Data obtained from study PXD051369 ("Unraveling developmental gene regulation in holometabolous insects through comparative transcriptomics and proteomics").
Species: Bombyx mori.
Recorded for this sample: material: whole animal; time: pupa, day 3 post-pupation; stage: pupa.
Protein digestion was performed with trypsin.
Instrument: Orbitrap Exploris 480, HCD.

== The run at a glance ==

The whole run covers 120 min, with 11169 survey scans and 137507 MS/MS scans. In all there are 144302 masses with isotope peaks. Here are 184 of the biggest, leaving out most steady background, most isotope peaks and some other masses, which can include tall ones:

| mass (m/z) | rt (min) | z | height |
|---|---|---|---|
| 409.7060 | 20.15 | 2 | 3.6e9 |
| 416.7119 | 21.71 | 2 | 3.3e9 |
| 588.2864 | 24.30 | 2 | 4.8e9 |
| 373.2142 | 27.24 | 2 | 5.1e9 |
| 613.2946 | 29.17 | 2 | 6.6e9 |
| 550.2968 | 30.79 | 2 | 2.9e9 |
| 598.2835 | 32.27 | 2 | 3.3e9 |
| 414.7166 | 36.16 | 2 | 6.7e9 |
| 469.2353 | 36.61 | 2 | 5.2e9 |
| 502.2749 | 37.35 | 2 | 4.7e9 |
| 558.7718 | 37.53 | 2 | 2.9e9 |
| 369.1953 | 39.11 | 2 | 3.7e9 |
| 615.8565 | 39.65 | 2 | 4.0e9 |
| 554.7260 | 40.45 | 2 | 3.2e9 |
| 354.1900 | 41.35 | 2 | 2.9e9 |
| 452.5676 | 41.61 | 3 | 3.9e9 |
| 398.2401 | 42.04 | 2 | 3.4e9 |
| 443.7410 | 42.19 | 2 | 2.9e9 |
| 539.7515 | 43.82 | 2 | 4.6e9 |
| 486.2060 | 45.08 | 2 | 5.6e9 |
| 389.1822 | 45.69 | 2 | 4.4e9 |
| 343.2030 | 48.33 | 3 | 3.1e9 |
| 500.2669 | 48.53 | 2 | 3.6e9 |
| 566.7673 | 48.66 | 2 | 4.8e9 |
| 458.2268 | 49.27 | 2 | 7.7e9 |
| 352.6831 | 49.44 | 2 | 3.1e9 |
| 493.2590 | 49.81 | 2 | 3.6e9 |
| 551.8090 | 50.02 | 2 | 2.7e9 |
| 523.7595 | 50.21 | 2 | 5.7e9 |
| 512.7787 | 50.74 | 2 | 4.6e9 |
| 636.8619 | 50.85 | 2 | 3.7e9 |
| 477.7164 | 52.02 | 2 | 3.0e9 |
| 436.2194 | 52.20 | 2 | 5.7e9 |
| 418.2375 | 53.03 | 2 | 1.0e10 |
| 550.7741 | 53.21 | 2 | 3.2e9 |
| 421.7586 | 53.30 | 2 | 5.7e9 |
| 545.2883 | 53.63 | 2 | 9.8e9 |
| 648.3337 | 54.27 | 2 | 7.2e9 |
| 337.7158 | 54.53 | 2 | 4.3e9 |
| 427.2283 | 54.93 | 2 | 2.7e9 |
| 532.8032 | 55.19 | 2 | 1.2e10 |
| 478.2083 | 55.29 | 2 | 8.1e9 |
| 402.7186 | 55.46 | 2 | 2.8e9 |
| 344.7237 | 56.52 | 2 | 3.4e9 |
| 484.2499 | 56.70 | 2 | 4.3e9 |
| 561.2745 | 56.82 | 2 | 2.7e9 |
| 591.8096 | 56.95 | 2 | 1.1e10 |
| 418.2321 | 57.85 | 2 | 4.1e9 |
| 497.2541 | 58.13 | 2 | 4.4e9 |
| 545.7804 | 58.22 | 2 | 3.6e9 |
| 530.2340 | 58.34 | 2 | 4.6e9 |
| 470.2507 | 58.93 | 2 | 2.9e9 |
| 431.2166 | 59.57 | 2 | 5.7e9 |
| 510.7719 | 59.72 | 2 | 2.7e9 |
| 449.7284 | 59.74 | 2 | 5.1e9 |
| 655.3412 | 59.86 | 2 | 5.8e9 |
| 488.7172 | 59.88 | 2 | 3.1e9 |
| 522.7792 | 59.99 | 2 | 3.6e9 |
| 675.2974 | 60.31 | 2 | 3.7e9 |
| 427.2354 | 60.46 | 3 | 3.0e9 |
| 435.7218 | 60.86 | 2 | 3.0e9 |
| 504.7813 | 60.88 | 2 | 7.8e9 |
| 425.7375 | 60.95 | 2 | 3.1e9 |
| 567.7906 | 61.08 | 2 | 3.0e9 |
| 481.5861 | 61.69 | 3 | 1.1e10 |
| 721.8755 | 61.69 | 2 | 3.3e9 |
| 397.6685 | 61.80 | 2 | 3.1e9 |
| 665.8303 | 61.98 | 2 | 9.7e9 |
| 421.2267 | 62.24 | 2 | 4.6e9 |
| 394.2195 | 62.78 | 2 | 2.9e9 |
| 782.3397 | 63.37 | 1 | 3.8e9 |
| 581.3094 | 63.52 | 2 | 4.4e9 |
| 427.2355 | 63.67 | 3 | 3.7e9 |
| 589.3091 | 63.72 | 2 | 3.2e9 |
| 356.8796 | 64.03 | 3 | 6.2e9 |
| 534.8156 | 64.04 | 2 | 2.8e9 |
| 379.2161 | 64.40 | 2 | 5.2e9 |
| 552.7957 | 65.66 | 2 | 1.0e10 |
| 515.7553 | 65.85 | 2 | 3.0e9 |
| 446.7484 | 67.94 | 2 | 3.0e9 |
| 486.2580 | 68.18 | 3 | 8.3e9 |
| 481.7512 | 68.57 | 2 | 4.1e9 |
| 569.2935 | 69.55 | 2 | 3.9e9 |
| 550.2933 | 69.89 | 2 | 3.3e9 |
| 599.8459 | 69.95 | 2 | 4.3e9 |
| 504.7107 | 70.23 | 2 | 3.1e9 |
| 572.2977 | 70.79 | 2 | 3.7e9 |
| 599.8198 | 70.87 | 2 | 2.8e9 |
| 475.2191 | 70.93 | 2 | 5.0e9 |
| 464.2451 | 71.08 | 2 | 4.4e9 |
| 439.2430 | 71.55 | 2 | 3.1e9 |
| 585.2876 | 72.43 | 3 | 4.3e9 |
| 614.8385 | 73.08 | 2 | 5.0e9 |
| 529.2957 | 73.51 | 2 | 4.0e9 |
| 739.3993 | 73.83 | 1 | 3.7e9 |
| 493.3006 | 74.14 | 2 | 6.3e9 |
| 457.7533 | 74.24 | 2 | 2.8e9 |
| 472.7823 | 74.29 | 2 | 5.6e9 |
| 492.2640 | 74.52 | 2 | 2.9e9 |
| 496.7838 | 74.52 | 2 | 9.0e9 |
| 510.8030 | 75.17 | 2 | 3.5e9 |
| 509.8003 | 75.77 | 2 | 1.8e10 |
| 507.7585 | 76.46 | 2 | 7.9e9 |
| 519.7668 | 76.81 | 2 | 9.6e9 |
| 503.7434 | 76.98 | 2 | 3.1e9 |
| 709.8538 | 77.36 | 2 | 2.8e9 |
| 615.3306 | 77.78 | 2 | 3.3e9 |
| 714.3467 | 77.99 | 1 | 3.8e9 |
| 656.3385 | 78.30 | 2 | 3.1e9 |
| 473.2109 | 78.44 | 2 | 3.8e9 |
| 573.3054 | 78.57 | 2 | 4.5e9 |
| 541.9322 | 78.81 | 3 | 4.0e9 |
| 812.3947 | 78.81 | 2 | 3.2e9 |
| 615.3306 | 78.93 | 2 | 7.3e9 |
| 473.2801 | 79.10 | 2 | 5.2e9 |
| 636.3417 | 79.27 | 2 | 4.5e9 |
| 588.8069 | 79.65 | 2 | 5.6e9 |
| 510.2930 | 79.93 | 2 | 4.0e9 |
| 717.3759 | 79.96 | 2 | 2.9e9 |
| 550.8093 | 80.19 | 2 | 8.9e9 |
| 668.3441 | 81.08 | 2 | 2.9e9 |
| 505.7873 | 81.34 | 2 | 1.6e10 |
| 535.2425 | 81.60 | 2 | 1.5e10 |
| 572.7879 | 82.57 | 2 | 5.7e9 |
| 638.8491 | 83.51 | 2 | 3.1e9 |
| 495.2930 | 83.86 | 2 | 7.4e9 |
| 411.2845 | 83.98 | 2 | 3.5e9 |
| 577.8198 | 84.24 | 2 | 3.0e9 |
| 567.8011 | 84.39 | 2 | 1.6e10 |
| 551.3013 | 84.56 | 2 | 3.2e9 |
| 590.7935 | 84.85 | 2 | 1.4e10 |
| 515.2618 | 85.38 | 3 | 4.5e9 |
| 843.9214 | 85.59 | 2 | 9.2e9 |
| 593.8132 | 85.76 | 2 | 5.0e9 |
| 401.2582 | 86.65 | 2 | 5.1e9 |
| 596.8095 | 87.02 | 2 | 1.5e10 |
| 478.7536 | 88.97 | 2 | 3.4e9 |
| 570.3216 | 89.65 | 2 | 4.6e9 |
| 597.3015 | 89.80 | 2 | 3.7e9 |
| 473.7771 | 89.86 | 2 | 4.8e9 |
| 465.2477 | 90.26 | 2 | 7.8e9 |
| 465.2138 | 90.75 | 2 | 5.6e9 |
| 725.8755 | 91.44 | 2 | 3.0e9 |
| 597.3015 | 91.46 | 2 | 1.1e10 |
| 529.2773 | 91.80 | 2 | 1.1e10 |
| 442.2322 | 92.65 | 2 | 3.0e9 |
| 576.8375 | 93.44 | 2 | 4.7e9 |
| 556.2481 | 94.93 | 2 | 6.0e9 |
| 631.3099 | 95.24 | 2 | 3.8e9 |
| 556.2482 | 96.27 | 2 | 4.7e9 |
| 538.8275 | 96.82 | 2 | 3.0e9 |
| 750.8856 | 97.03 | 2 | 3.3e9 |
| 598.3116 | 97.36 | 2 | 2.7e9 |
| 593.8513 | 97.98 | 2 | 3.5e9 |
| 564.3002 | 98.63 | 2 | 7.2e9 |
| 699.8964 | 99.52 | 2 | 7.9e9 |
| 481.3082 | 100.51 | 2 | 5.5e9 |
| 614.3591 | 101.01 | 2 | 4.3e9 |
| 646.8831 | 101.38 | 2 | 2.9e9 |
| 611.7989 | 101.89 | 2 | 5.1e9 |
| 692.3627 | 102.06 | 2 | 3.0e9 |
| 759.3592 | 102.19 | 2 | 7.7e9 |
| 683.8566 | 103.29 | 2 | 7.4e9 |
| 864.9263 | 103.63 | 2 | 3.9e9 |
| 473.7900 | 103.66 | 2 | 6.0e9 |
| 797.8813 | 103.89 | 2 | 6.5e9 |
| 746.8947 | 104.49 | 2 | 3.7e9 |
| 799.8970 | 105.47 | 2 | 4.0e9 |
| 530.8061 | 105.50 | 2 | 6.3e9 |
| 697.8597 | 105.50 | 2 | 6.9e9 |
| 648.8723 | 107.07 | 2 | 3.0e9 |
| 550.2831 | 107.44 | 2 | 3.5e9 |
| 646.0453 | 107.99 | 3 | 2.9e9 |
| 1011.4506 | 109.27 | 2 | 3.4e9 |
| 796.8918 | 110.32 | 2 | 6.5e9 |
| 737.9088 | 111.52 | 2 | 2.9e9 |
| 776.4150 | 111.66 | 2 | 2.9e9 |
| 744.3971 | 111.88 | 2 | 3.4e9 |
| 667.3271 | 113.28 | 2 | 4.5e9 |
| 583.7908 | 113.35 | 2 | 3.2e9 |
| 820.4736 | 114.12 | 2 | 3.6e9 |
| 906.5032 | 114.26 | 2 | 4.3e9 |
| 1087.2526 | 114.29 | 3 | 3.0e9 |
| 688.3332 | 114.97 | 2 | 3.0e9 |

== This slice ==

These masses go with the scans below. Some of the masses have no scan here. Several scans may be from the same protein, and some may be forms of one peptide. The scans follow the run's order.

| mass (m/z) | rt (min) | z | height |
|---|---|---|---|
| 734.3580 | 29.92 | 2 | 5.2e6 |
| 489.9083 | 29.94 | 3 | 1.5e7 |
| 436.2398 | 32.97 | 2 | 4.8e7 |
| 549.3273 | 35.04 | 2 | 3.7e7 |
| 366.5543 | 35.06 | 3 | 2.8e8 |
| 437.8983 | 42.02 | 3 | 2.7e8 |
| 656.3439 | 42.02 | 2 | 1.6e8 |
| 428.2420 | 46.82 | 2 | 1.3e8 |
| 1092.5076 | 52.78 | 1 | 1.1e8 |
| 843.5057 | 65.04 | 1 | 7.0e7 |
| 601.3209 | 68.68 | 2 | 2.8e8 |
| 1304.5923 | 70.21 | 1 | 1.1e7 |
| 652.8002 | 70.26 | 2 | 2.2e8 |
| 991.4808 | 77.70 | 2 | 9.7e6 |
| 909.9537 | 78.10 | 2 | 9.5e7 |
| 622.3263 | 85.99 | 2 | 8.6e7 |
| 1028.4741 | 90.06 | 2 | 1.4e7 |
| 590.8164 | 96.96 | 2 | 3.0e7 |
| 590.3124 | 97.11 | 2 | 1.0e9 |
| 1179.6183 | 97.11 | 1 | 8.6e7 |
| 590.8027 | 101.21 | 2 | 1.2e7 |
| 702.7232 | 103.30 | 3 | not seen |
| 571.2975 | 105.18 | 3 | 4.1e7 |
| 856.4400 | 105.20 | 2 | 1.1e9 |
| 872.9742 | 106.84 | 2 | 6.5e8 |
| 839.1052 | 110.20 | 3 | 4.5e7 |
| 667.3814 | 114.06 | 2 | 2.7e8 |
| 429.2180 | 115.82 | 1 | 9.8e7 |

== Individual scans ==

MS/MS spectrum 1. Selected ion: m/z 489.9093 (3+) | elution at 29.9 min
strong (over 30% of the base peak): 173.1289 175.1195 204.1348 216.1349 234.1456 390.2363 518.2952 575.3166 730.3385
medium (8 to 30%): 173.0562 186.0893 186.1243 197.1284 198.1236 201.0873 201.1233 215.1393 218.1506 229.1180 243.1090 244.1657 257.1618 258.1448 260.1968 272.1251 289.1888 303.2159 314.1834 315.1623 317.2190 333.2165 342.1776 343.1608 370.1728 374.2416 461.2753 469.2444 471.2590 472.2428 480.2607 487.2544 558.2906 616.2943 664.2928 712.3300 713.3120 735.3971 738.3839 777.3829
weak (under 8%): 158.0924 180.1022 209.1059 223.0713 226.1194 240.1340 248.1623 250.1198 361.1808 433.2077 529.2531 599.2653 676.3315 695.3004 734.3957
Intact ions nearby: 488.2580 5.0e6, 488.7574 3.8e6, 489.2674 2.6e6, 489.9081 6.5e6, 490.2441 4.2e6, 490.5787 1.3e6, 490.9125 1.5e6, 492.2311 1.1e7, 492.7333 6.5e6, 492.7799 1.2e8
Matched peaks: [(234.1456, "y2"), (333.2165, "y3"), (390.2363, "y4"), (461.2753, "y5"), (518.2952, "y6"), (575.3166, "y7"), (738.3839, "y8"), (173.0562, "b2"), (487.2544, "b5"), (616.2943, "b6"), (730.3385, "b7"), (216.1349, "y2-18"), (558.2906, "y7-17"), (361.1808, "y8-17^2+"), (370.1728, "b4-18"), (469.2444, "b5-18"), (599.2653, "b6-17"), (712.3300, "b7-18"), (713.3120, "b7-17"), (186.0893, "int GGA"), (201.1233, "int VE-28"), (229.1180, "int VE"), (243.1090, "int GGAG"), (343.1608, "int VEN"), (471.2590, "int KVEN")]
Suggested sequence: GDSKVENYGGAGVSK
Certainty: 99%
Runners-up: none
From: Arylphorin subunit alpha (A0A8R2C8Y4)

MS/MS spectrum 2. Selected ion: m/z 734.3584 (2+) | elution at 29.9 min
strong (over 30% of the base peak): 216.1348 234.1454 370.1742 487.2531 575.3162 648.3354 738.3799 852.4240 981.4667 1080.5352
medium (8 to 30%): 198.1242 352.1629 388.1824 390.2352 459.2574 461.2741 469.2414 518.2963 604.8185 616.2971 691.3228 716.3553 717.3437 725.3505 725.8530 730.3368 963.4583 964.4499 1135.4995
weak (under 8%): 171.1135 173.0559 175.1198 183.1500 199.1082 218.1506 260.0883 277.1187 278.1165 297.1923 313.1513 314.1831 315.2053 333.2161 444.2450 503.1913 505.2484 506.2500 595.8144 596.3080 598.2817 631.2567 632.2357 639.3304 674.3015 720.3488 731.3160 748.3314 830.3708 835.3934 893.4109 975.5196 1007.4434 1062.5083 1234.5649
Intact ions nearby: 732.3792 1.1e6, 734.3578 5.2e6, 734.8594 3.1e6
Same neutral mass as scan 1, at another charge and at about the same time. Recurring here: that scan's b7, y2, y3, y4, y5, y6, y7 and y8.
Matched peaks: [(234.1454, "y2"), (333.2161, "y3"), (390.2352, "y4"), (461.2741, "y5"), (518.2963, "y6"), (575.3162, "y7"), (738.3799, "y8"), (852.4240, "y9"), (981.4667, "y10"), (1080.5352, "y11"), (604.8185, "y12^2+"), (648.3354, "y13^2+"), (173.0559, "b2"), (260.0883, "b3"), (388.1824, "b4"), (487.2531, "b5"), (616.2971, "b6"), (730.3368, "b7"), (893.4109, "b8"), (1007.4434, "b10"), (1135.4995, "b12"), (1234.5649, "b13"), (216.1348, "y2-18"), (315.2053, "y3-18"), (444.2450, "y5-17"), (835.3934, "y9-17"), (963.4583, "y10-18"), (595.8144, "y12-18^2+"), (596.3080, "y12-17^2+"), (639.3304, "y13-18^2+"), (370.1742, "b4-18"), (469.2414, "b5-18"), (598.2817, "b6-18"), (459.2574, "a5"), (725.3505, "precursor-18^2+"), (725.8530, "precursor-17^2+"), (278.1165, "int NY")]
Suggested sequence: GDSKVENYGGAGVSK
Certainty: 99%
Runners-up: none
From: Arylphorin subunit alpha (A0A8R2C8Y4)

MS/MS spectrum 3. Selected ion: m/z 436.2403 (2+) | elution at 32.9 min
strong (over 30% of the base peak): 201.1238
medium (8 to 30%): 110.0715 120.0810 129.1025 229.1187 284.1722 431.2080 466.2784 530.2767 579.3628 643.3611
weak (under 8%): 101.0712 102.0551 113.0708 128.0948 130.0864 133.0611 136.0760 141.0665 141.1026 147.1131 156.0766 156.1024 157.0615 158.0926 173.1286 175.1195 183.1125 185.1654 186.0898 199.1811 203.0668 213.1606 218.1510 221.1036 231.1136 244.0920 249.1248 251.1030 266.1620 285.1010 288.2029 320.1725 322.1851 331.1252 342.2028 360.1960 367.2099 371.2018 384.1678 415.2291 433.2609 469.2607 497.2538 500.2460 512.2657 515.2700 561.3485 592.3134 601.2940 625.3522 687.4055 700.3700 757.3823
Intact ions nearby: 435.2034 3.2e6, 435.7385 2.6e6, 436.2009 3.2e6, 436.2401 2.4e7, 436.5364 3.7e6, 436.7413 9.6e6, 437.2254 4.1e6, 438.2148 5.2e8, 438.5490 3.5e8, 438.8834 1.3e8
Matched peaks: [(147.1131, "y1"), (284.1722, "y2"), (431.2080, "y3"), (530.2767, "y4"), (643.3611, "y5"), (322.1851, "y5^2+"), (229.1187, "b2"), (342.2028, "b3"), (129.1025, "y1-18"), (130.0864, "y1-17"), (266.1620, "y2-18"), (367.2099, "y3-64"), (466.2784, "y4-64"), (512.2657, "y4-18"), (579.3628, "y5-64"), (201.1238, "a2"), (185.1654, "int IV-28"), (213.1606, "int IV"), (285.1010, "int M[+15.9949]H"), (360.1960, "int IVM[+15.9949]"), (384.1678, "int VM[+15.9949]H"), (497.2538, "int IVM[+15.9949]H"), (110.0715, "imm(H)")]
Suggested sequence: DIIVM[+15.9949]HK
Certainty: 85%
Runners-up: none
From: Arylphorin subunit alpha (A0A8R2C8Y4)

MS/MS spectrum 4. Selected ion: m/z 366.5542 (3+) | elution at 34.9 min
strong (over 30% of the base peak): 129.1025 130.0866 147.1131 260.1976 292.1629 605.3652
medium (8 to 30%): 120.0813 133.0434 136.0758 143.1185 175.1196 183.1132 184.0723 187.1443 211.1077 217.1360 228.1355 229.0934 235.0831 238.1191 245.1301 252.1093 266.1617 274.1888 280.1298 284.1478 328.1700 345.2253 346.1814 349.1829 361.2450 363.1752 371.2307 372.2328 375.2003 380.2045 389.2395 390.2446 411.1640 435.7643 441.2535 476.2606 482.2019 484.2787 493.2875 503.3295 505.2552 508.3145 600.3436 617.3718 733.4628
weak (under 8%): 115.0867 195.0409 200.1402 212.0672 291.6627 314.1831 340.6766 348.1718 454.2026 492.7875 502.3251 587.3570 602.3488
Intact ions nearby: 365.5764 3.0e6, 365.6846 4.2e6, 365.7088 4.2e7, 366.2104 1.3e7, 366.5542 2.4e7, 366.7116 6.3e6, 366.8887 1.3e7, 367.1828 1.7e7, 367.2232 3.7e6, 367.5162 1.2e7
Matched peaks: [(147.1131, "y1"), (260.1976, "y2"), (361.2450, "y3"), (508.3145, "y4"), (605.3652, "y5"), (733.4628, "y6"), (435.7643, "y7^2+"), (492.7875, "y8^2+"), (228.1355, "b2"), (493.2875, "b4"), (129.1025, "y1-18"), (130.0866, "y1-17"), (587.3570, "y5-18"), (211.1077, "b2-17"), (476.2606, "b4-17"), (200.1402, "a2"), (380.2045, "int NHK"), (120.0813, "imm(F)")]
Suggested sequence: LNHKPFTIK
Certainty: 99%
Runners-up: none
From: Arylphorin subunit alpha (A0A8R2C8Y4)
Further peaks fit a co-eluting peptide: SAHDALC[+57.0215]AVR/3 at m/z 367.18, with y1 175.1196, y2 274.1888, y3 345.2253, b4 411.1640, b5 482.2019, y4 505.2552

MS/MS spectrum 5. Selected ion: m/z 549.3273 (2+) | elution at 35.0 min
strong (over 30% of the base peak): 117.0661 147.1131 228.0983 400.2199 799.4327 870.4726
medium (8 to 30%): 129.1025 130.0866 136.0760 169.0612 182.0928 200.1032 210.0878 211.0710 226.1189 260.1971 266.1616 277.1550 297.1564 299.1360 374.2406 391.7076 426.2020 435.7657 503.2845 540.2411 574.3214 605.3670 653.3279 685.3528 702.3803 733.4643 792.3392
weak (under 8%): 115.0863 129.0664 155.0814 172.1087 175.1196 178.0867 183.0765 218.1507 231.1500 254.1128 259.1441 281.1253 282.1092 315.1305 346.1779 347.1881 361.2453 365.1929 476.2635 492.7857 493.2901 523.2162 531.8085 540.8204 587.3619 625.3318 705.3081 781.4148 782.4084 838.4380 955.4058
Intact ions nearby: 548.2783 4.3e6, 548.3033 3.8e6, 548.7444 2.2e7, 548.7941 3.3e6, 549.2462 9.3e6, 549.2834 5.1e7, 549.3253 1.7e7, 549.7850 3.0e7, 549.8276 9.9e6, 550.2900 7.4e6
Same neutral mass as scan 4, in a different charge state and at about the same time. The peaks in common include scan 4's b4, y1, y2, y3, y5, y6, y7^2+ and y8^2+.
Matched peaks: [(147.1131, "y1"), (260.1971, "y2"), (361.2453, "y3"), (605.3670, "y5"), (733.4643, "y6"), (435.7657, "y7^2+"), (492.7857, "y8^2+"), (365.1929, "b3"), (493.2901, "b4"), (129.1025, "y1-18"), (130.0866, "y1-17"), (587.3619, "y5-18"), (476.2635, "b4-17"), (540.8204, "precursor-17^2+")]
Suggested sequence: LNHKPFTIK
Certainty: 99%
Runners-up: none
From: Arylphorin subunit alpha (A0A8R2C8Y4)

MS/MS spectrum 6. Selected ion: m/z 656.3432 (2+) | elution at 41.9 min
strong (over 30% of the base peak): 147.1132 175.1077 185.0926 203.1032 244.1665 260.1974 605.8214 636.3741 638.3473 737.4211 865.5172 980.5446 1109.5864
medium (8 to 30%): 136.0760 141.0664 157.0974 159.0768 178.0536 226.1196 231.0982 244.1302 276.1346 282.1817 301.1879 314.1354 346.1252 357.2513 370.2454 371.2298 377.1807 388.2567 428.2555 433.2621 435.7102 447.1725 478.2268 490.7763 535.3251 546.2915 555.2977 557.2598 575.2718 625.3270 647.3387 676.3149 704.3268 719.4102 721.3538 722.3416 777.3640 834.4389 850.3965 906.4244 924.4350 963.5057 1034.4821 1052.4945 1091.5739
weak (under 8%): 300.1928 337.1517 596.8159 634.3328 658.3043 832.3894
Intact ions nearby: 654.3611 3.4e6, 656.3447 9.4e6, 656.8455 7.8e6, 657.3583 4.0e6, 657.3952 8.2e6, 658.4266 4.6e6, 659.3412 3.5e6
Matched peaks: [(147.1132, "y1"), (260.1974, "y2"), (388.2567, "y3"), (535.3251, "y4"), (636.3741, "y5"), (737.4211, "y6"), (865.5172, "y7"), (433.2621, "y7^2+"), (980.5446, "y8"), (490.7763, "y8^2+"), (1109.5864, "y9"), (555.2977, "y9^2+"), (605.8214, "y10^2+"), (203.1032, "b2"), (447.1725, "b4"), (575.2718, "b5"), (676.3149, "b6"), (777.3640, "b7"), (924.4350, "b8"), (1052.4945, "b9"), (370.2454, "y3-18"), (371.2298, "y3-17"), (719.4102, "y6-18"), (1091.5739, "y9-18"), (546.2915, "y9-18^2+"), (596.8159, "y10-18^2+"), (185.0926, "b2-18"), (314.1354, "b3-18"), (557.2598, "b5-18"), (658.3043, "b6-18"), (906.4244, "b8-18"), (1034.4821, "b9-18"), (175.1077, "a2"), (647.3387, "precursor-18^2+"), (231.0982, "int TE"), (244.1302, "int DK"), (276.1346, "int FQ"), (346.1252, "int TED"), (377.1807, "int TFQ")]
Suggested sequence: TTEDKTTFQIK
Certainty: 99%
Runners-up: none
From: Arylphorin subunit alpha (A0A8R2C8Y4)

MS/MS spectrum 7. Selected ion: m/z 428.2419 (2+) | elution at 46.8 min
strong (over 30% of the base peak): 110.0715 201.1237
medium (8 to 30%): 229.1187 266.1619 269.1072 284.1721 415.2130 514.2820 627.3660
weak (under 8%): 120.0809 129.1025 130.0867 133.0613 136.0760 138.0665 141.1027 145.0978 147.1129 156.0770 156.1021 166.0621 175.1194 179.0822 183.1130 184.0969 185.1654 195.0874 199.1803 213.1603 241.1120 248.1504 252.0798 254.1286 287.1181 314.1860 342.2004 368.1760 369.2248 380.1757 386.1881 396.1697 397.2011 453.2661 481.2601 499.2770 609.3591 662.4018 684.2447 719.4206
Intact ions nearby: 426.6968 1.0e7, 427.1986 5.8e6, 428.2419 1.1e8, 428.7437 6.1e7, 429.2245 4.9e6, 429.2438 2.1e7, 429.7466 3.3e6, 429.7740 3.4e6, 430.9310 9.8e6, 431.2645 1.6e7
Compared with scan 3, this peptide measures about 16.00 Da lighter. Recurring here: scan 3's b2, b3, y1 and y2. Moved by the same mass, divided by the ion's charge: scan 3's y3 to 415.2130, y4 to 514.2820, y5 to 627.3660, y5^2+ to 314.1860.
Matched peaks: [(147.1129, "y1"), (284.1721, "y2"), (415.2130, "y3"), (514.2820, "y4"), (627.3660, "y5"), (314.1860, "y5^2+"), (229.1187, "b2"), (342.2004, "b3"), (129.1025, "y1-18"), (130.0867, "y1-17"), (266.1619, "y2-18"), (397.2011, "y3-18"), (201.1237, "a2"), (185.1654, "int IV-28"), (213.1603, "int IV"), (241.1120, "int MH-28"), (269.1072, "int MH"), (368.1760, "int VMH"), (481.2601, "int IVMH"), (110.0715, "imm(H)")]
Suggested sequence: DIIVMHK
Certainty: 85%
Runners-up: none
From: Arylphorin subunit alpha (A0A8R2C8Y4)

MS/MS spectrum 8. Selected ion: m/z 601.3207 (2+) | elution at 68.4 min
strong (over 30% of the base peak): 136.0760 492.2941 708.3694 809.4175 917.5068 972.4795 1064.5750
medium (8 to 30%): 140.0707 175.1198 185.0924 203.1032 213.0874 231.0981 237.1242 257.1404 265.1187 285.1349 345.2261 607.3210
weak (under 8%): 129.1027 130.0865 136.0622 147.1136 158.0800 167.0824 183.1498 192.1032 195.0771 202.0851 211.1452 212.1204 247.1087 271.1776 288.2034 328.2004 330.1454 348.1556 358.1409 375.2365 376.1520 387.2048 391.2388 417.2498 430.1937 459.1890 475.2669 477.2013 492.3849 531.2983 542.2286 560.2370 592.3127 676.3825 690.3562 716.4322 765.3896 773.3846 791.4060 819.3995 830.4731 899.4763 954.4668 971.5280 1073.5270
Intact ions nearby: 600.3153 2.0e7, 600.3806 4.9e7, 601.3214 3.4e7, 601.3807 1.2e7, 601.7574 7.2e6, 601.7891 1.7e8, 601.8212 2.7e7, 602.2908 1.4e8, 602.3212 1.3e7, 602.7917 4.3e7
Matched peaks: [(175.1198, "y1"), (288.2034, "y2"), (375.2365, "y3"), (716.4322, "y6"), (830.4731, "y7"), (917.5068, "y8"), (1064.5750, "y9"), (285.1349, "b2"), (271.1776, "y2-17"), (257.1404, "a2"), (592.3127, "precursor-18^2+"), (430.1937, "int SNDL")]
Suggested sequence: HFSNDLISLR
Certainty: 99%
Runners-up: none
From: Arylphorin subunit alpha (A0A8R2C8Y4)
Further peaks fit a co-eluting peptide: ETYTTDFGIR/2 at m/z 601.79, with b2 231.0981, y3 345.2261, y4 492.2941, y5 607.3210, y6 708.3694, y7 809.4175, y8 972.4795, y9 1073.5270

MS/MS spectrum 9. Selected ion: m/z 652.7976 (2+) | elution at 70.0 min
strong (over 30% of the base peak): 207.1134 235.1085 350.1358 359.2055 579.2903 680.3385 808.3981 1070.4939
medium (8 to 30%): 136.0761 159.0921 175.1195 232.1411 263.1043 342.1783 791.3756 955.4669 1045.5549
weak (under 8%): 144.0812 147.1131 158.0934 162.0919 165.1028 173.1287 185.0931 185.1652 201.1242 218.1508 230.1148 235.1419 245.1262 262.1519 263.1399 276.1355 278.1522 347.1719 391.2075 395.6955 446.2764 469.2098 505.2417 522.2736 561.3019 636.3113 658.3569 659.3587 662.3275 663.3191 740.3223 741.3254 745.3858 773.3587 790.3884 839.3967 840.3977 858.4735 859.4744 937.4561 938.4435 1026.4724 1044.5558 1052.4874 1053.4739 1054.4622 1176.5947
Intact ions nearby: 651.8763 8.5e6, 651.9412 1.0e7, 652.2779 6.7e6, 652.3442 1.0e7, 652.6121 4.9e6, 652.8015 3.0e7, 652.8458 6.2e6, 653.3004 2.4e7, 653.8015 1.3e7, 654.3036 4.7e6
Matched peaks: [(175.1195, "y1"), (262.1519, "y2"), (359.2055, "y3"), (522.2736, "y4"), (579.2903, "y5"), (680.3385, "y6"), (808.3981, "y7"), (955.4669, "y8"), (1070.4939, "y9"), (235.1085, "b2"), (350.1358, "b3"), (158.0934, "y1-17"), (245.1262, "y2-17"), (342.1783, "y3-17"), (505.2417, "y4-17"), (662.3275, "y6-18"), (790.3884, "y7-18"), (791.3756, "y7-17"), (395.6955, "y7-18^2+"), (937.4561, "y8-18"), (938.4435, "y8-17"), (1052.4874, "y9-18"), (1053.4739, "y9-17"), (207.1134, "a2"), (185.0931, "int PS"), (230.1148, "int QT"), (263.1043, "int FD"), (276.1355, "int FQ"), (136.0761, "imm(Y)")]
Suggested sequence: SFDFQTGYPSR
Certainty: 99%
Runners-up: none
From: Arylphorin subunit alpha (A0A8R2C8Y4)

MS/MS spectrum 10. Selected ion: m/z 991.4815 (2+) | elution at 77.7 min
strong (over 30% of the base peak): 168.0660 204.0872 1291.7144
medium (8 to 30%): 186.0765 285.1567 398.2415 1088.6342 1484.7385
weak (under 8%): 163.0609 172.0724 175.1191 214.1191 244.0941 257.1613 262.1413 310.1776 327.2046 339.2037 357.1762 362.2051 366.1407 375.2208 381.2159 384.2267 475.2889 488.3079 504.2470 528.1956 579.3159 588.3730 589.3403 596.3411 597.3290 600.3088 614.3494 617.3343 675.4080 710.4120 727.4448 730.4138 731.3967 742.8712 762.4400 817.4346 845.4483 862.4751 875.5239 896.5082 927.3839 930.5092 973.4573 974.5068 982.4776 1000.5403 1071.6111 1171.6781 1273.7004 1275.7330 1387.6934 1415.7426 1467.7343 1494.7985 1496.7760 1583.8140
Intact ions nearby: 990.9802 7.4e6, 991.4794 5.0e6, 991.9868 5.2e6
Matched peaks: [(362.2051, "y3"), (475.2889, "y4"), (588.3730, "y5"), (675.4080, "y6"), (762.4400, "y7"), (875.5239, "y8"), (214.1191, "b2"), (327.2046, "b3"), (614.3494, "b6"), (727.4448, "b7"), (257.1613, "y2-18"), (310.1776, "b3-17"), (596.3411, "b6-18"), (597.3290, "b6-17"), (710.4120, "b7-17"), (168.0660, "oxonium HexNAc-2H2O"), (186.0765, "oxonium HexNAc-H2O"), (204.0872, "oxonium HexNAc"), (366.1407, "oxonium HexHexNAc"), (528.1956, "oxonium Hex2HexNAc"), (1088.6342, "Y0"), (1291.7144, "Y1"), (1494.7985, "Y2")]
Suggested sequence: VN[+892.3172]ISSLISQK via the M+1 peak
Certainty: 90%
Runners-up: none
From: Arylphorin subunit alpha (A0A8R2C8Y4)

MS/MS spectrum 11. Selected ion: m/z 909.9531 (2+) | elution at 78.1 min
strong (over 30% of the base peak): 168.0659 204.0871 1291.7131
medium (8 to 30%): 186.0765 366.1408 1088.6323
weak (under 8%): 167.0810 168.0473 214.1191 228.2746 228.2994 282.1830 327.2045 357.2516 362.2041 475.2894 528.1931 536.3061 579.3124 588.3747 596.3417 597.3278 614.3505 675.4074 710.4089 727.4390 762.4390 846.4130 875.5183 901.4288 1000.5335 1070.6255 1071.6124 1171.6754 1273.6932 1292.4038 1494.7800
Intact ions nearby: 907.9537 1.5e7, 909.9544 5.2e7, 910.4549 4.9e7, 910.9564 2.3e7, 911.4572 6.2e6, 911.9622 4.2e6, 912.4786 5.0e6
Matched peaks: [(362.2041, "y3"), (475.2894, "y4"), (588.3747, "y5"), (675.4074, "y6"), (762.4390, "y7"), (875.5183, "y8"), (214.1191, "b2"), (327.2045, "b3"), (614.3505, "b6"), (727.4390, "b7"), (596.3417, "b6-18"), (597.3278, "b6-17"), (710.4089, "b7-17"), (168.0659, "oxonium HexNAc-2H2O"), (186.0765, "oxonium HexNAc-H2O"), (204.0871, "oxonium HexNAc"), (366.1408, "oxonium HexHexNAc"), (528.1931, "oxonium Hex2HexNAc"), (1088.6323, "Y0"), (1291.7131, "Y1")]
Suggested sequence: VN[+730.2644]ISSLISQK
Certainty: 90%
Runners-up: none
From: Arylphorin subunit alpha (A0A8R2C8Y4)

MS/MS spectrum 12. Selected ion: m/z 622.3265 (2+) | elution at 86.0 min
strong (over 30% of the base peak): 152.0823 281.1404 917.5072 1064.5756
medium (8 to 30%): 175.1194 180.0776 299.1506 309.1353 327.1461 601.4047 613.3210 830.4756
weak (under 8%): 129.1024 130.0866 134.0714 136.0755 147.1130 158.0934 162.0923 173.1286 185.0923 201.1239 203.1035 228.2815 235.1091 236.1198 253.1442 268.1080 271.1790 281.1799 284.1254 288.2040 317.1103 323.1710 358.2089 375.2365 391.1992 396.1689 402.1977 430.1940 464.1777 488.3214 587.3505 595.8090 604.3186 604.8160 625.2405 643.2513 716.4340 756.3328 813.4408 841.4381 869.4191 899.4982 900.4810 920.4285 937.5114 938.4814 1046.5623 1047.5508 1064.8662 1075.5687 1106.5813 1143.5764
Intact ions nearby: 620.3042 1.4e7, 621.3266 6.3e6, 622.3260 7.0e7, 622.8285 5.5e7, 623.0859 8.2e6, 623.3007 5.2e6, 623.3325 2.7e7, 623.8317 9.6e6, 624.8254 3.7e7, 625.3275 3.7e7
Compared with scan 8, the neutral mass is about 42.01 Da heavier. The peaks in common include that scan's y1, y2, y3, y6, y7, y8 and y9. Moved by the same mass: scan 8's b2 to 327.1461.
Matched peaks: [(175.1194, "y1"), (288.2040, "y2"), (375.2365, "y3"), (488.3214, "y4"), (601.4047, "y5"), (716.4340, "y6"), (830.4756, "y7"), (917.5072, "y8"), (1064.5756, "y9"), (180.0776, "b1"), (327.1461, "b2"), (643.2513, "b5"), (756.3328, "b6"), (869.4191, "b7"), (158.0934, "y1-17"), (271.1790, "y2-17"), (358.2089, "y3-17"), (899.4982, "y8-18"), (900.4810, "y8-17"), (1046.5623, "y9-18"), (1047.5508, "y9-17"), (309.1353, "b2-18"), (396.1689, "b3-18"), (625.2405, "b5-18"), (152.0823, "a1"), (299.1506, "a2"), (613.3210, "precursor-18^2+"), (173.1286, "int IS-28"), (201.1239, "int IS"), (235.1091, "int FS"), (317.1103, "int SND"), (430.1940, "int SNDL"), (464.1777, "int FSND")]
Suggested sequence: [+42.0106]-HFSNDLISLR
Certainty: 85%
Runners-up: none
From: Arylphorin subunit alpha (A0A8R2C8Y4)

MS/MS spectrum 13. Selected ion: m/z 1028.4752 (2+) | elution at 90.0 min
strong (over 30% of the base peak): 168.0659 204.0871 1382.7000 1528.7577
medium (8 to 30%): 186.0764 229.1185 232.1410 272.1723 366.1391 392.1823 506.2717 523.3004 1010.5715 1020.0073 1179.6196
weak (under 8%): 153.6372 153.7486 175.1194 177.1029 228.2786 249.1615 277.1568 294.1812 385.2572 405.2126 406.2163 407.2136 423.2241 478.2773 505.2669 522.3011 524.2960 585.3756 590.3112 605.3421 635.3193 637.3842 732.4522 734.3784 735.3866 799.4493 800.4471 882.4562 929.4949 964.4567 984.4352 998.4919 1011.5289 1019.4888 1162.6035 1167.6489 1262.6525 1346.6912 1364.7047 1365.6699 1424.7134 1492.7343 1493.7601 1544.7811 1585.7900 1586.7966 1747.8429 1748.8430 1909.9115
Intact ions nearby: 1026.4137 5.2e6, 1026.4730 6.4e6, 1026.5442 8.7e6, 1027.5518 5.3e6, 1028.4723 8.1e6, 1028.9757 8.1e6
Matched peaks: [(175.1194, "y1"), (272.1723, "y2"), (385.2572, "y3"), (585.3756, "y5"), (177.1029, "a2"), (168.0659, "oxonium HexNAc-2H2O"), (186.0764, "oxonium HexNAc-H2O"), (204.0871, "oxonium HexNAc"), (366.1391, "oxonium HexHexNAc"), (590.3112, "Y0^2+"), (1179.6196, "Y0"), (1382.7000, "Y1"), (1528.7577, "Y1+Fuc"), (1585.7900, "Y2"), (1747.8429, "Y3"), (1586.7966, "Y2 isotope"), (1748.8430, "Y3 isotope")]
Suggested sequence: GFEN[+876.3223]FSILPR
Certainty: 90%
Runners-up: none
From: Arylphorin subunit alpha (A0A8R2C8Y4)

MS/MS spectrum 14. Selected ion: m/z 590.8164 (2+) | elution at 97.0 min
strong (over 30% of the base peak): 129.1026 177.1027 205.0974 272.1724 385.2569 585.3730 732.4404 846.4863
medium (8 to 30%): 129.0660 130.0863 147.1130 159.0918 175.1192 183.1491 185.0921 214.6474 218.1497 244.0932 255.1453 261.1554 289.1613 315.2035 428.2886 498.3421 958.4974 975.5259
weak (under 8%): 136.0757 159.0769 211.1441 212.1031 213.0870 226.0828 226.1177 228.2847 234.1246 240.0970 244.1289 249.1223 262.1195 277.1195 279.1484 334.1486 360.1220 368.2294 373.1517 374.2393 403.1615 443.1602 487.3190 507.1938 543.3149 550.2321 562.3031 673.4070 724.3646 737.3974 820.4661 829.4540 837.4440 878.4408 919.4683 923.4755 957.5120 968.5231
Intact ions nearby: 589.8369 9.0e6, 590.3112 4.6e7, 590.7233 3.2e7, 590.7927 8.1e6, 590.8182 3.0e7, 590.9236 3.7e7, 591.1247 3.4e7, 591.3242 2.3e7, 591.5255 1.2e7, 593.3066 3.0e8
Matched peaks: [(175.1192, "y1"), (272.1724, "y2"), (385.2569, "y3"), (498.3421, "y4"), (585.3730, "y5"), (732.4404, "y6"), (846.4863, "y7"), (975.5259, "y8"), (205.0974, "b2"), (255.1453, "y2-17"), (368.2294, "y3-17"), (829.4540, "y7-17"), (957.5120, "y8-18"), (958.4974, "y8-17"), (177.1027, "a2"), (183.1491, "int LP-28"), (211.1441, "int LP"), (226.0828, "int EN-18"), (234.1246, "int NF-28"), (244.0932, "int EN"), (249.1223, "int FE-28"), (262.1195, "int NF"), (277.1195, "int FE")]
Suggested sequence: GFENFSILPR via the M+1 peak
Certainty: 99%
Runners-up: none
From: Arylphorin subunit alpha (A0A8R2C8Y4)

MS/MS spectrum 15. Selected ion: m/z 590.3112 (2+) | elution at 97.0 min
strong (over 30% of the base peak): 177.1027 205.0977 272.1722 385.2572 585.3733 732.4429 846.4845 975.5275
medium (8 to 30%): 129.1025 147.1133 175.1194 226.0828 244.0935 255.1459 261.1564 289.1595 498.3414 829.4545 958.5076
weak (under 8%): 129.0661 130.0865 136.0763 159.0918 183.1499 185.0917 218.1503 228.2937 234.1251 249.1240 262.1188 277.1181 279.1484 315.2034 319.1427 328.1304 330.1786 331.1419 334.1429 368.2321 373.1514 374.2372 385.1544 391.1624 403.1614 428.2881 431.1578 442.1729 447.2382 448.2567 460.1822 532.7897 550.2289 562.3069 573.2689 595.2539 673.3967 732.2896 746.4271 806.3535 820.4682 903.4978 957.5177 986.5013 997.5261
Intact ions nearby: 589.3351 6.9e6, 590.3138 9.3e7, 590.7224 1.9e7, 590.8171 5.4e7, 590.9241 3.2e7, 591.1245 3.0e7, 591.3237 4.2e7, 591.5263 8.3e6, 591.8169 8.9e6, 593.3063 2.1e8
Matched peaks: [(175.1194, "y1"), (272.1722, "y2"), (385.2572, "y3"), (498.3414, "y4"), (585.3733, "y5"), (732.4429, "y6"), (846.4845, "y7"), (975.5275, "y8"), (205.0977, "b2"), (334.1429, "b3"), (595.2539, "b5"), (255.1459, "y2-17"), (368.2321, "y3-17"), (829.4545, "y7-17"), (957.5177, "y8-18"), (958.5076, "y8-17"), (431.1578, "b4-17"), (177.1027, "a2"), (226.0828, "int EN-18"), (234.1251, "int NF-28"), (244.0935, "int EN"), (249.1240, "int FE-28"), (262.1188, "int NF"), (277.1181, "int FE"), (373.1514, "int FEN-18"), (391.1624, "int FEN")]
Suggested sequence: GFENFSILPR
Certainty: 99%
Runners-up: none
From: Arylphorin subunit alpha (A0A8R2C8Y4)

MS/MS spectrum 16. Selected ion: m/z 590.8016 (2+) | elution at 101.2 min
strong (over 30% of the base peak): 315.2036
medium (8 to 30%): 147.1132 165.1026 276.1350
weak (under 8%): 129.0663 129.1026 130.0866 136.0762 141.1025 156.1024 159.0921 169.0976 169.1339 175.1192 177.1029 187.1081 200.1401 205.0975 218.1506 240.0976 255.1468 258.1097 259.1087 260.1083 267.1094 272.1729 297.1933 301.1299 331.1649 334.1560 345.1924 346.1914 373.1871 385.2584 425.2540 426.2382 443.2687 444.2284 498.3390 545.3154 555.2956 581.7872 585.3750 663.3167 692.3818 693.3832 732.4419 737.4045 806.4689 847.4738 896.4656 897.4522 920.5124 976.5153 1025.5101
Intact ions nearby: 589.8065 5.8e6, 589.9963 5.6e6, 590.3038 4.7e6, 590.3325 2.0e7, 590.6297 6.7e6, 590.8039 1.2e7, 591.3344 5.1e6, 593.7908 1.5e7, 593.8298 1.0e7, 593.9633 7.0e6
Compared with scan 15, the neutral mass is about 0.98 Da heavier. Recurring here: scan 15's b2, y1, y2, y3, y4, y5 and y6. Shifted by that mass: that scan's y7 to 847.4738, y8 to 976.5153.
Matched peaks: [(175.1192, "y1"), (272.1729, "y2"), (385.2584, "y3"), (498.3390, "y4"), (585.3750, "y5"), (732.4419, "y6"), (847.4738, "y7"), (976.5153, "y8"), (205.0975, "b2"), (255.1468, "y2-17"), (177.1029, "a2")]
Suggested sequence: GFEN[+0.9840]FSILPR
Certainty: 90%
Runners-up: none
From: Arylphorin subunit alpha (A0A8R2C8Y4)

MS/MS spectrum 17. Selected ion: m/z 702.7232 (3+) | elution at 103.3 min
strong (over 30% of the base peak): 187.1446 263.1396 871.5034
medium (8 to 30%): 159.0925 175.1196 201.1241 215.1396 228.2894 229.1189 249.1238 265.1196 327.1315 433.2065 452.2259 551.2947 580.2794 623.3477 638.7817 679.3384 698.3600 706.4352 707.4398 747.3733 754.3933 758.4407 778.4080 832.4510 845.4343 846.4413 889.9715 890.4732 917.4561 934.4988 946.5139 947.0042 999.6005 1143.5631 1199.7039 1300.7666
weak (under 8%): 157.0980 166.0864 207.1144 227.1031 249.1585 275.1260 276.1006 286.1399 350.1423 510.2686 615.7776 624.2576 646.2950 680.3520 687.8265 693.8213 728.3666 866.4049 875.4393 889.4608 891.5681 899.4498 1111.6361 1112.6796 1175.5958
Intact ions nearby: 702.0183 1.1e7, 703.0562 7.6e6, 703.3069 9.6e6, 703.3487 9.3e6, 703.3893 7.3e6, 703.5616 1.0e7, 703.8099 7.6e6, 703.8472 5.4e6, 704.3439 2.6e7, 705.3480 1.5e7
Matched peaks: [(175.1196, "y1"), (871.5034, "y8"), (999.6005, "y9"), (1112.6796, "y10"), (1199.7039, "y11"), (1300.7666, "y12"), (832.4510, "y15^2+"), (889.9715, "y16^2+"), (946.5139, "y17^2+"), (215.1396, "b2"), (187.1446, "a2"), (890.4732, "y16^2+ isotope")]
Suggested sequence: TLLDSFETSLKPGTNIITR
Certainty: 99%
Runners-up: none
From: Arylphorin subunit alpha (A0A8R2C8Y4)

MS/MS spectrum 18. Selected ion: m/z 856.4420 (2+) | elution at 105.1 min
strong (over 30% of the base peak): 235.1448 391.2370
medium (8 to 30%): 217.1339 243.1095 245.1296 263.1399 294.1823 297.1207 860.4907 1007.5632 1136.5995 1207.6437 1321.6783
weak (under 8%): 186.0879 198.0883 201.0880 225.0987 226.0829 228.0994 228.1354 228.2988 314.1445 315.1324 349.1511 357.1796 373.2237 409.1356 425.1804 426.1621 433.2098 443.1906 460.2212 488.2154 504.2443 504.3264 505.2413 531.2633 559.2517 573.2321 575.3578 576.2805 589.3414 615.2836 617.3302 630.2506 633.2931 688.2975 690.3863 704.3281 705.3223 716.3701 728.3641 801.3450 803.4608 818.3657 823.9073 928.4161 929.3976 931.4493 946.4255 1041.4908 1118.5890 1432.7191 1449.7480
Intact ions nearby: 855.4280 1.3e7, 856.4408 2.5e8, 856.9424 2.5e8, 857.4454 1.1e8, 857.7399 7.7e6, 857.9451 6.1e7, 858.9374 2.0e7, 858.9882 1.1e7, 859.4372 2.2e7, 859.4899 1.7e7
Matched peaks: [(294.1823, "y2"), (391.2370, "y3"), (504.3264, "y4"), (575.3578, "y5"), (690.3863, "y6"), (803.4608, "y7"), (860.4907, "y8"), (1007.5632, "y9"), (1136.5995, "y10"), (1207.6437, "y11"), (1321.6783, "y12"), (1449.7480, "y13"), (263.1399, "b2"), (505.2413, "b4"), (576.2805, "b5"), (705.3223, "b6"), (373.2237, "y3-18"), (1118.5890, "y10-18"), (1432.7191, "y13-17"), (716.3701, "y13-18^2+"), (245.1296, "b2-18"), (488.2154, "b4-17"), (559.2517, "b5-17"), (688.2975, "b6-17"), (235.1448, "a2"), (186.0879, "int NA"), (201.0880, "int AE"), (228.1354, "int VQ"), (243.1095, "int QN"), (297.1207, "int NAE-18"), (314.1445, "int QNA"), (315.1324, "int NAE"), (357.1796, "int GLDA"), (433.2098, "int FGLD"), (443.1906, "int QNAE")]
Suggested sequence: YVQNAEFGLDAIPFK
Certainty: 99%
Runners-up: none
From: Arylphorin subunit alpha (A0A8R2C8Y4)

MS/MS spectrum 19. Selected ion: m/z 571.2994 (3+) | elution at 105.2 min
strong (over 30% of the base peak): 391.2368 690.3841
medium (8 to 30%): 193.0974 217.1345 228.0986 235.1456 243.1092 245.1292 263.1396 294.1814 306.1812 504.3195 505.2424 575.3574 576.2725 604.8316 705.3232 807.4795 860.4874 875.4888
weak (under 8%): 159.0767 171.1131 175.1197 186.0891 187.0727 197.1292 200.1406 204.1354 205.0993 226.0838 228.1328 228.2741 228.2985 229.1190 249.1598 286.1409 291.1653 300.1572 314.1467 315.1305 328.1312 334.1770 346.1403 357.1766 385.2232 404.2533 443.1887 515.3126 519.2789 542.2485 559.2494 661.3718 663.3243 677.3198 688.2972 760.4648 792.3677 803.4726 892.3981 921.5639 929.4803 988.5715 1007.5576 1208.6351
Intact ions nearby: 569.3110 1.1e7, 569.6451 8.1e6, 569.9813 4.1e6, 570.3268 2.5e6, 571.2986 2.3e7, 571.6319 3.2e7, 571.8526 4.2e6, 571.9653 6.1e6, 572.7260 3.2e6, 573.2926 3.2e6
The same neutral mass as scan 18, in a different charge state and at about the same time. Shared peaks include scan 18's y2, y3, y4, y5, y6, y7, y8 and y9.
Matched peaks: [(294.1814, "y2"), (391.2368, "y3"), (504.3195, "y4"), (575.3574, "y5"), (690.3841, "y6"), (803.4726, "y7"), (860.4874, "y8"), (1007.5576, "y9"), (263.1396, "b2"), (505.2424, "b4"), (705.3232, "b6"), (245.1292, "b2-18"), (559.2494, "b5-17"), (688.2972, "b6-17"), (235.1456, "a2"), (159.0767, "int DA-28"), (171.1131, "int GL"), (186.0891, "int NA"), (187.0727, "int DA"), (200.1406, "int VQ-28"), (205.0993, "int FG"), (228.1328, "int VQ"), (229.1190, "int LD"), (243.1092, "int QN"), (286.1409, "int GLD"), (300.1572, "int LDA"), (314.1467, "int QNA"), (315.1305, "int NAE"), (357.1766, "int GLDA"), (443.1887, "int QNAE")]
Suggested sequence: YVQNAEFGLDAIPFK
Certainty: 90%
Runners-up: none
From: Arylphorin subunit alpha (A0A8R2C8Y4)

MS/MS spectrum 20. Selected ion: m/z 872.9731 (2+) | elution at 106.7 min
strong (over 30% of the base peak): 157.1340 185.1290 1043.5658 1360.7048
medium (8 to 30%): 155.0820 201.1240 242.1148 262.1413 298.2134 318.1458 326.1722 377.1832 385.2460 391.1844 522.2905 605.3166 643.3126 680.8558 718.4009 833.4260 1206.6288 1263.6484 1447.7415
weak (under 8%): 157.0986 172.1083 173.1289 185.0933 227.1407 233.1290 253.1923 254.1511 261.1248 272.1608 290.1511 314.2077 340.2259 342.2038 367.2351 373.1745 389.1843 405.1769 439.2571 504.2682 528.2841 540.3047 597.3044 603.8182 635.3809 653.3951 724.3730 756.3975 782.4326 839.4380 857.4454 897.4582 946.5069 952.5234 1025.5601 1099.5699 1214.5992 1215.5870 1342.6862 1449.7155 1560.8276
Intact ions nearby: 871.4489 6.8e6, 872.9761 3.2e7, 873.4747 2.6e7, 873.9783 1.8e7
Matched peaks: [(262.1413, "y2"), (391.1844, "y3"), (504.2682, "y4"), (605.3166, "y5"), (718.4009, "y6"), (833.4260, "y7"), (946.5069, "y8"), (1043.5658, "y9"), (522.2905, "y9^2+"), (1206.6288, "y10"), (603.8182, "y10^2+"), (1263.6484, "y11"), (1360.7048, "y12"), (680.8558, "y12^2+"), (1447.7415, "y13"), (724.3730, "y13^2+"), (1560.8276, "y14"), (185.1290, "b2"), (298.2134, "b3"), (385.2460, "b4"), (373.1745, "y3-18"), (1025.5601, "y9-18"), (1342.6862, "y12-18"), (367.2351, "b4-18"), (157.1340, "a2"), (155.0820, "int PG"), (157.0986, "int SP-28"), (173.1289, "int LS-28"), (185.0933, "int SP"), (201.1240, "int LS"), (233.1290, "int YP-28"), (242.1148, "int SPG"), (261.1248, "int YP"), (314.2077, "int ILS"), (318.1458, "int PGY"), (326.1722, "int PLD"), (342.2038, "int LDL"), (405.1769, "int SPGY"), (439.2571, "int PLDL"), (528.2841, "int PGYPL"), (540.3047, "int PLDLT"), (643.3126, "int PGYPLD")]
Suggested sequence: AILSPGYPLDLTIEDK
Certainty: 99%
Runners-up: none
From: Arylphorin subunit alpha (A0A8R2C8Y4)

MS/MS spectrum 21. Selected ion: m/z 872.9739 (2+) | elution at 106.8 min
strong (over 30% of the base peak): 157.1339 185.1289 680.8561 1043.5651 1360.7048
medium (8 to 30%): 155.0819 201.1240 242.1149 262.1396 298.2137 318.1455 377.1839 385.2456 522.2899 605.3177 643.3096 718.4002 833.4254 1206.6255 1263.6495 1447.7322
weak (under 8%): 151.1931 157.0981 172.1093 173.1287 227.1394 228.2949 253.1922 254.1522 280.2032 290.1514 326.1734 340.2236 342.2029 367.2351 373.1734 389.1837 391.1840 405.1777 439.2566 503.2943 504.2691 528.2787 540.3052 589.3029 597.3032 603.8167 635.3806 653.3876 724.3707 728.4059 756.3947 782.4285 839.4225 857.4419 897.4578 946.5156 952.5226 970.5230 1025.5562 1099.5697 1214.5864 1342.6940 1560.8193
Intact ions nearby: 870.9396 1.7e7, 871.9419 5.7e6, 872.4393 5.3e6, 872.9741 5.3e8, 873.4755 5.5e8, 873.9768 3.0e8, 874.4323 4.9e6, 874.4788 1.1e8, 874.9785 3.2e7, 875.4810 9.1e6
Same precursor as scan 20 and at about the same time. The peaks in common include scan 20's y10, y10^2+, y11, y12, y12^2+, y13, y13^2+ and y14.
Matched peaks: [(262.1396, "y2"), (391.1840, "y3"), (504.2691, "y4"), (605.3177, "y5"), (718.4002, "y6"), (833.4254, "y7"), (946.5156, "y8"), (1043.5651, "y9"), (522.2899, "y9^2+"), (1206.6255, "y10"), (603.8167, "y10^2+"), (1263.6495, "y11"), (1360.7048, "y12"), (680.8561, "y12^2+"), (1447.7322, "y13"), (724.3707, "y13^2+"), (1560.8193, "y14"), (185.1289, "b2"), (298.2137, "b3"), (385.2456, "b4"), (373.1734, "y3-18"), (1025.5562, "y9-18"), (1342.6940, "y12-18"), (280.2032, "b3-18"), (367.2351, "b4-18"), (157.1339, "a2"), (155.0819, "int PG"), (173.1287, "int LS-28"), (201.1240, "int LS"), (242.1149, "int SPG"), (318.1455, "int PGY"), (326.1734, "int PLD"), (342.2029, "int LDL"), (405.1777, "int SPGY"), (439.2566, "int PLDL"), (540.3052, "int PLDLT"), (643.3096, "int PGYPLD"), (653.3876, "int PLDLTI")]
Suggested sequence: AILSPGYPLDLTIEDK
Certainty: 99%
Runners-up: none
From: Arylphorin subunit alpha (A0A8R2C8Y4)

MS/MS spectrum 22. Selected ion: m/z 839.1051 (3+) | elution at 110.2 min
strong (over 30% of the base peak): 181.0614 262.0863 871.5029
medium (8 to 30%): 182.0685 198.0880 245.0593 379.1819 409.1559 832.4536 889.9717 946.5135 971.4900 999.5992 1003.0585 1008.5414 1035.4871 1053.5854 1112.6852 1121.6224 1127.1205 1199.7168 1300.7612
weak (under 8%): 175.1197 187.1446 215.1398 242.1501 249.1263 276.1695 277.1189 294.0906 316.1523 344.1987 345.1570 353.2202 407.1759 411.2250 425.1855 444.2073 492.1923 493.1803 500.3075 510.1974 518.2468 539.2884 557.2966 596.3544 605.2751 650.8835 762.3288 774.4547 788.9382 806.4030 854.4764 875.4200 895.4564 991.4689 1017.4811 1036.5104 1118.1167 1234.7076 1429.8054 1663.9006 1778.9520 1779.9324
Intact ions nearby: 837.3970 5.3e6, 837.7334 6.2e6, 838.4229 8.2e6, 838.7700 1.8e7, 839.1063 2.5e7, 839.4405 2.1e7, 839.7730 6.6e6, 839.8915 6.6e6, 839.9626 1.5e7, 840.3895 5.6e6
Matched peaks: [(175.1197, "y1"), (276.1695, "y2"), (774.4547, "y7"), (871.5029, "y8"), (999.5992, "y9"), (500.3075, "y9^2+"), (1112.6852, "y10"), (1199.7168, "y11"), (1300.7612, "y12"), (650.8835, "y12^2+"), (1429.8054, "y13"), (788.9382, "y14^2+"), (1663.9006, "y15"), (832.4536, "y15^2+"), (1778.9520, "y16"), (889.9717, "y16^2+"), (946.5135, "y17^2+"), (1003.0585, "y18^2+"), (1053.5854, "y19^2+"), (1127.1205, "y20^2+"), (262.0863, "b2"), (409.1559, "b3"), (510.1974, "b4"), (854.4764, "y8-17"), (1118.1167, "y20-18^2+"), (198.0880, "b2-64"), (245.0593, "b2-17"), (345.1570, "b3-64"), (492.1923, "b4-18"), (493.1803, "b4-17"), (605.2751, "b5-18"), (187.1446, "int TL-28"), (215.1398, "int TL"), (249.1263, "int FT"), (277.1189, "int FE"), (316.1523, "int LDS")]
Suggested sequence: NM[+15.9949]FTLLDSFETSLKPGTNIITR via the M+1 peak
Certainty: 99%
Runners-up: none
From: Arylphorin subunit alpha (A0A8R2C8Y4)

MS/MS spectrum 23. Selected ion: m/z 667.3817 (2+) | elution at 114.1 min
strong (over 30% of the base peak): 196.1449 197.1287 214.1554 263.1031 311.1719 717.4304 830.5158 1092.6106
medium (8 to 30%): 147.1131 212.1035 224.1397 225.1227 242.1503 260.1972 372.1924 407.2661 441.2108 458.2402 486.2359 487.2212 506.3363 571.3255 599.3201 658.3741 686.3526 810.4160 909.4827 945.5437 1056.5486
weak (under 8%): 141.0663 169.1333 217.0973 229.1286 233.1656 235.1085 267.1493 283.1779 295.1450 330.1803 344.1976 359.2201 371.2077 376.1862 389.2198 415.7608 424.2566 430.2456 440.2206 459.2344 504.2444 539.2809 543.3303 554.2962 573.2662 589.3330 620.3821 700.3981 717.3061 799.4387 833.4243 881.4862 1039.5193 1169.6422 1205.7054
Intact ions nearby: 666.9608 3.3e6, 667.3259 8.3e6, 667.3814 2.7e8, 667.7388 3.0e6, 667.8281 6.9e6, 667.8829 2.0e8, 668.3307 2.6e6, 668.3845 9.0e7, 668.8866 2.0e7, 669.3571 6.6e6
Matched peaks: [(147.1131, "y1"), (260.1972, "y2"), (407.2661, "y3"), (506.3363, "y4"), (620.3821, "y5"), (717.4304, "y6"), (359.2201, "y6^2+"), (830.5158, "y7"), (415.7608, "y7^2+"), (945.5437, "y8"), (1092.6106, "y9"), (1205.7054, "y10"), (242.1503, "b2"), (389.2198, "b3"), (504.2444, "b4"), (700.3981, "y6-17"), (224.1397, "b2-18"), (225.1227, "b2-17"), (371.2077, "b3-18"), (372.1924, "b3-17"), (486.2359, "b4-18"), (487.2212, "b4-17"), (599.3201, "b5-18"), (810.4160, "b7-18"), (909.4827, "b8-18"), (1056.5486, "b9-18"), (1169.6422, "b10-18"), (214.1554, "a2"), (658.3741, "precursor-18^2+"), (212.1035, "int PN"), (235.1085, "int FD-28"), (263.1031, "int FD"), (311.1719, "int PNV"), (376.1862, "int LFD"), (424.2566, "int LPNV"), (458.2402, "int PNVF"), (571.3255, "int PNVFL")]
Suggested sequence: QLFDLPNVFLK
Certainty: 99%
Runners-up: none
From: Arylphorin subunit alpha (A0A8R2C8Y4)

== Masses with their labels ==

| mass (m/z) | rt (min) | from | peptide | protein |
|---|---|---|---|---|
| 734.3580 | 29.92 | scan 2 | GDSKVENYGGAGVSK | Arylphorin subunit alpha (A0A8R2C8Y4) |
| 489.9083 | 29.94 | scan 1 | GDSKVENYGGAGVSK | Arylphorin subunit alpha (A0A8R2C8Y4) |
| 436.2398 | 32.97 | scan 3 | DIIVM[+15.9949]HK | Arylphorin subunit alpha (A0A8R2C8Y4) |
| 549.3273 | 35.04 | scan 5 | LNHKPFTIK | Arylphorin subunit alpha (A0A8R2C8Y4) |
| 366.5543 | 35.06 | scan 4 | LNHKPFTIK | Arylphorin subunit alpha (A0A8R2C8Y4) |
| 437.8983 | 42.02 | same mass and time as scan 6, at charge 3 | TTEDKTTFQIK | Arylphorin subunit alpha (A0A8R2C8Y4) |
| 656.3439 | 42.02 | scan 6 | TTEDKTTFQIK | Arylphorin subunit alpha (A0A8R2C8Y4) |
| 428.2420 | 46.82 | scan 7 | DIIVMHK | Arylphorin subunit alpha (A0A8R2C8Y4) |
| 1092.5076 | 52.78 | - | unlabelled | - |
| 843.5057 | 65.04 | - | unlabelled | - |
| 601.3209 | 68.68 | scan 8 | HFSNDLISLR | Arylphorin subunit alpha (A0A8R2C8Y4) |
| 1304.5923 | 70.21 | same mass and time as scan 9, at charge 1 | SFDFQTGYPSR | Arylphorin subunit alpha (A0A8R2C8Y4) |
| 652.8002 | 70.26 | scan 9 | SFDFQTGYPSR | Arylphorin subunit alpha (A0A8R2C8Y4) |
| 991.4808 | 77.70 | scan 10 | VN[+892.3172]ISSLISQK via the M+1 peak | Arylphorin subunit alpha (A0A8R2C8Y4) |
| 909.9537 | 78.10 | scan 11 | VN[+730.2644]ISSLISQK | Arylphorin subunit alpha (A0A8R2C8Y4) |
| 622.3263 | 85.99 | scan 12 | [+42.0106]-HFSNDLISLR | Arylphorin subunit alpha (A0A8R2C8Y4) |
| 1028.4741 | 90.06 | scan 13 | GFEN[+876.3223]FSILPR | Arylphorin subunit alpha (A0A8R2C8Y4) |
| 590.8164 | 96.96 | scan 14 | GFENFSILPR via the M+1 peak | Arylphorin subunit alpha (A0A8R2C8Y4) |
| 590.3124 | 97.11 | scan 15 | GFENFSILPR | Arylphorin subunit alpha (A0A8R2C8Y4) |
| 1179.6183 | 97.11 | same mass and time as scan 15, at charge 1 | GFENFSILPR | Arylphorin subunit alpha (A0A8R2C8Y4) |
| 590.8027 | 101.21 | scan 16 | GFEN[+0.9840]FSILPR | Arylphorin subunit alpha (A0A8R2C8Y4) |
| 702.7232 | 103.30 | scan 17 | TLLDSFETSLKPGTNIITR | Arylphorin subunit alpha (A0A8R2C8Y4) |
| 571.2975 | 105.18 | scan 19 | YVQNAEFGLDAIPFK | Arylphorin subunit alpha (A0A8R2C8Y4) |
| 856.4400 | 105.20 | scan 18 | YVQNAEFGLDAIPFK | Arylphorin subunit alpha (A0A8R2C8Y4) |
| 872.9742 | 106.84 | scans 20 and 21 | AILSPGYPLDLTIEDK | Arylphorin subunit alpha (A0A8R2C8Y4) |
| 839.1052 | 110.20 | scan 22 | NM[+15.9949]FTLLDSFETSLKPGTNIITR via the M+1 peak | Arylphorin subunit alpha (A0A8R2C8Y4) |
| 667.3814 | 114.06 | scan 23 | QLFDLPNVFLK | Arylphorin subunit alpha (A0A8R2C8Y4) |
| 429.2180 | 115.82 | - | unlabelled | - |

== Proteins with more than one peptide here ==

- Scans 1, 2, 3, 4, 5, 6, 7, 8, 9, 10, 11, 12, 13, 14, 15, 16, 17, 18, 19, 20, 21, 22 and 23: 13 peptides of Arylphorin subunit alpha (A0A8R2C8Y4). These scans cover residues 467-477, 483-501, 522-543, 550-559, 564-589, 614-623 and 629-677 of its 907 residues.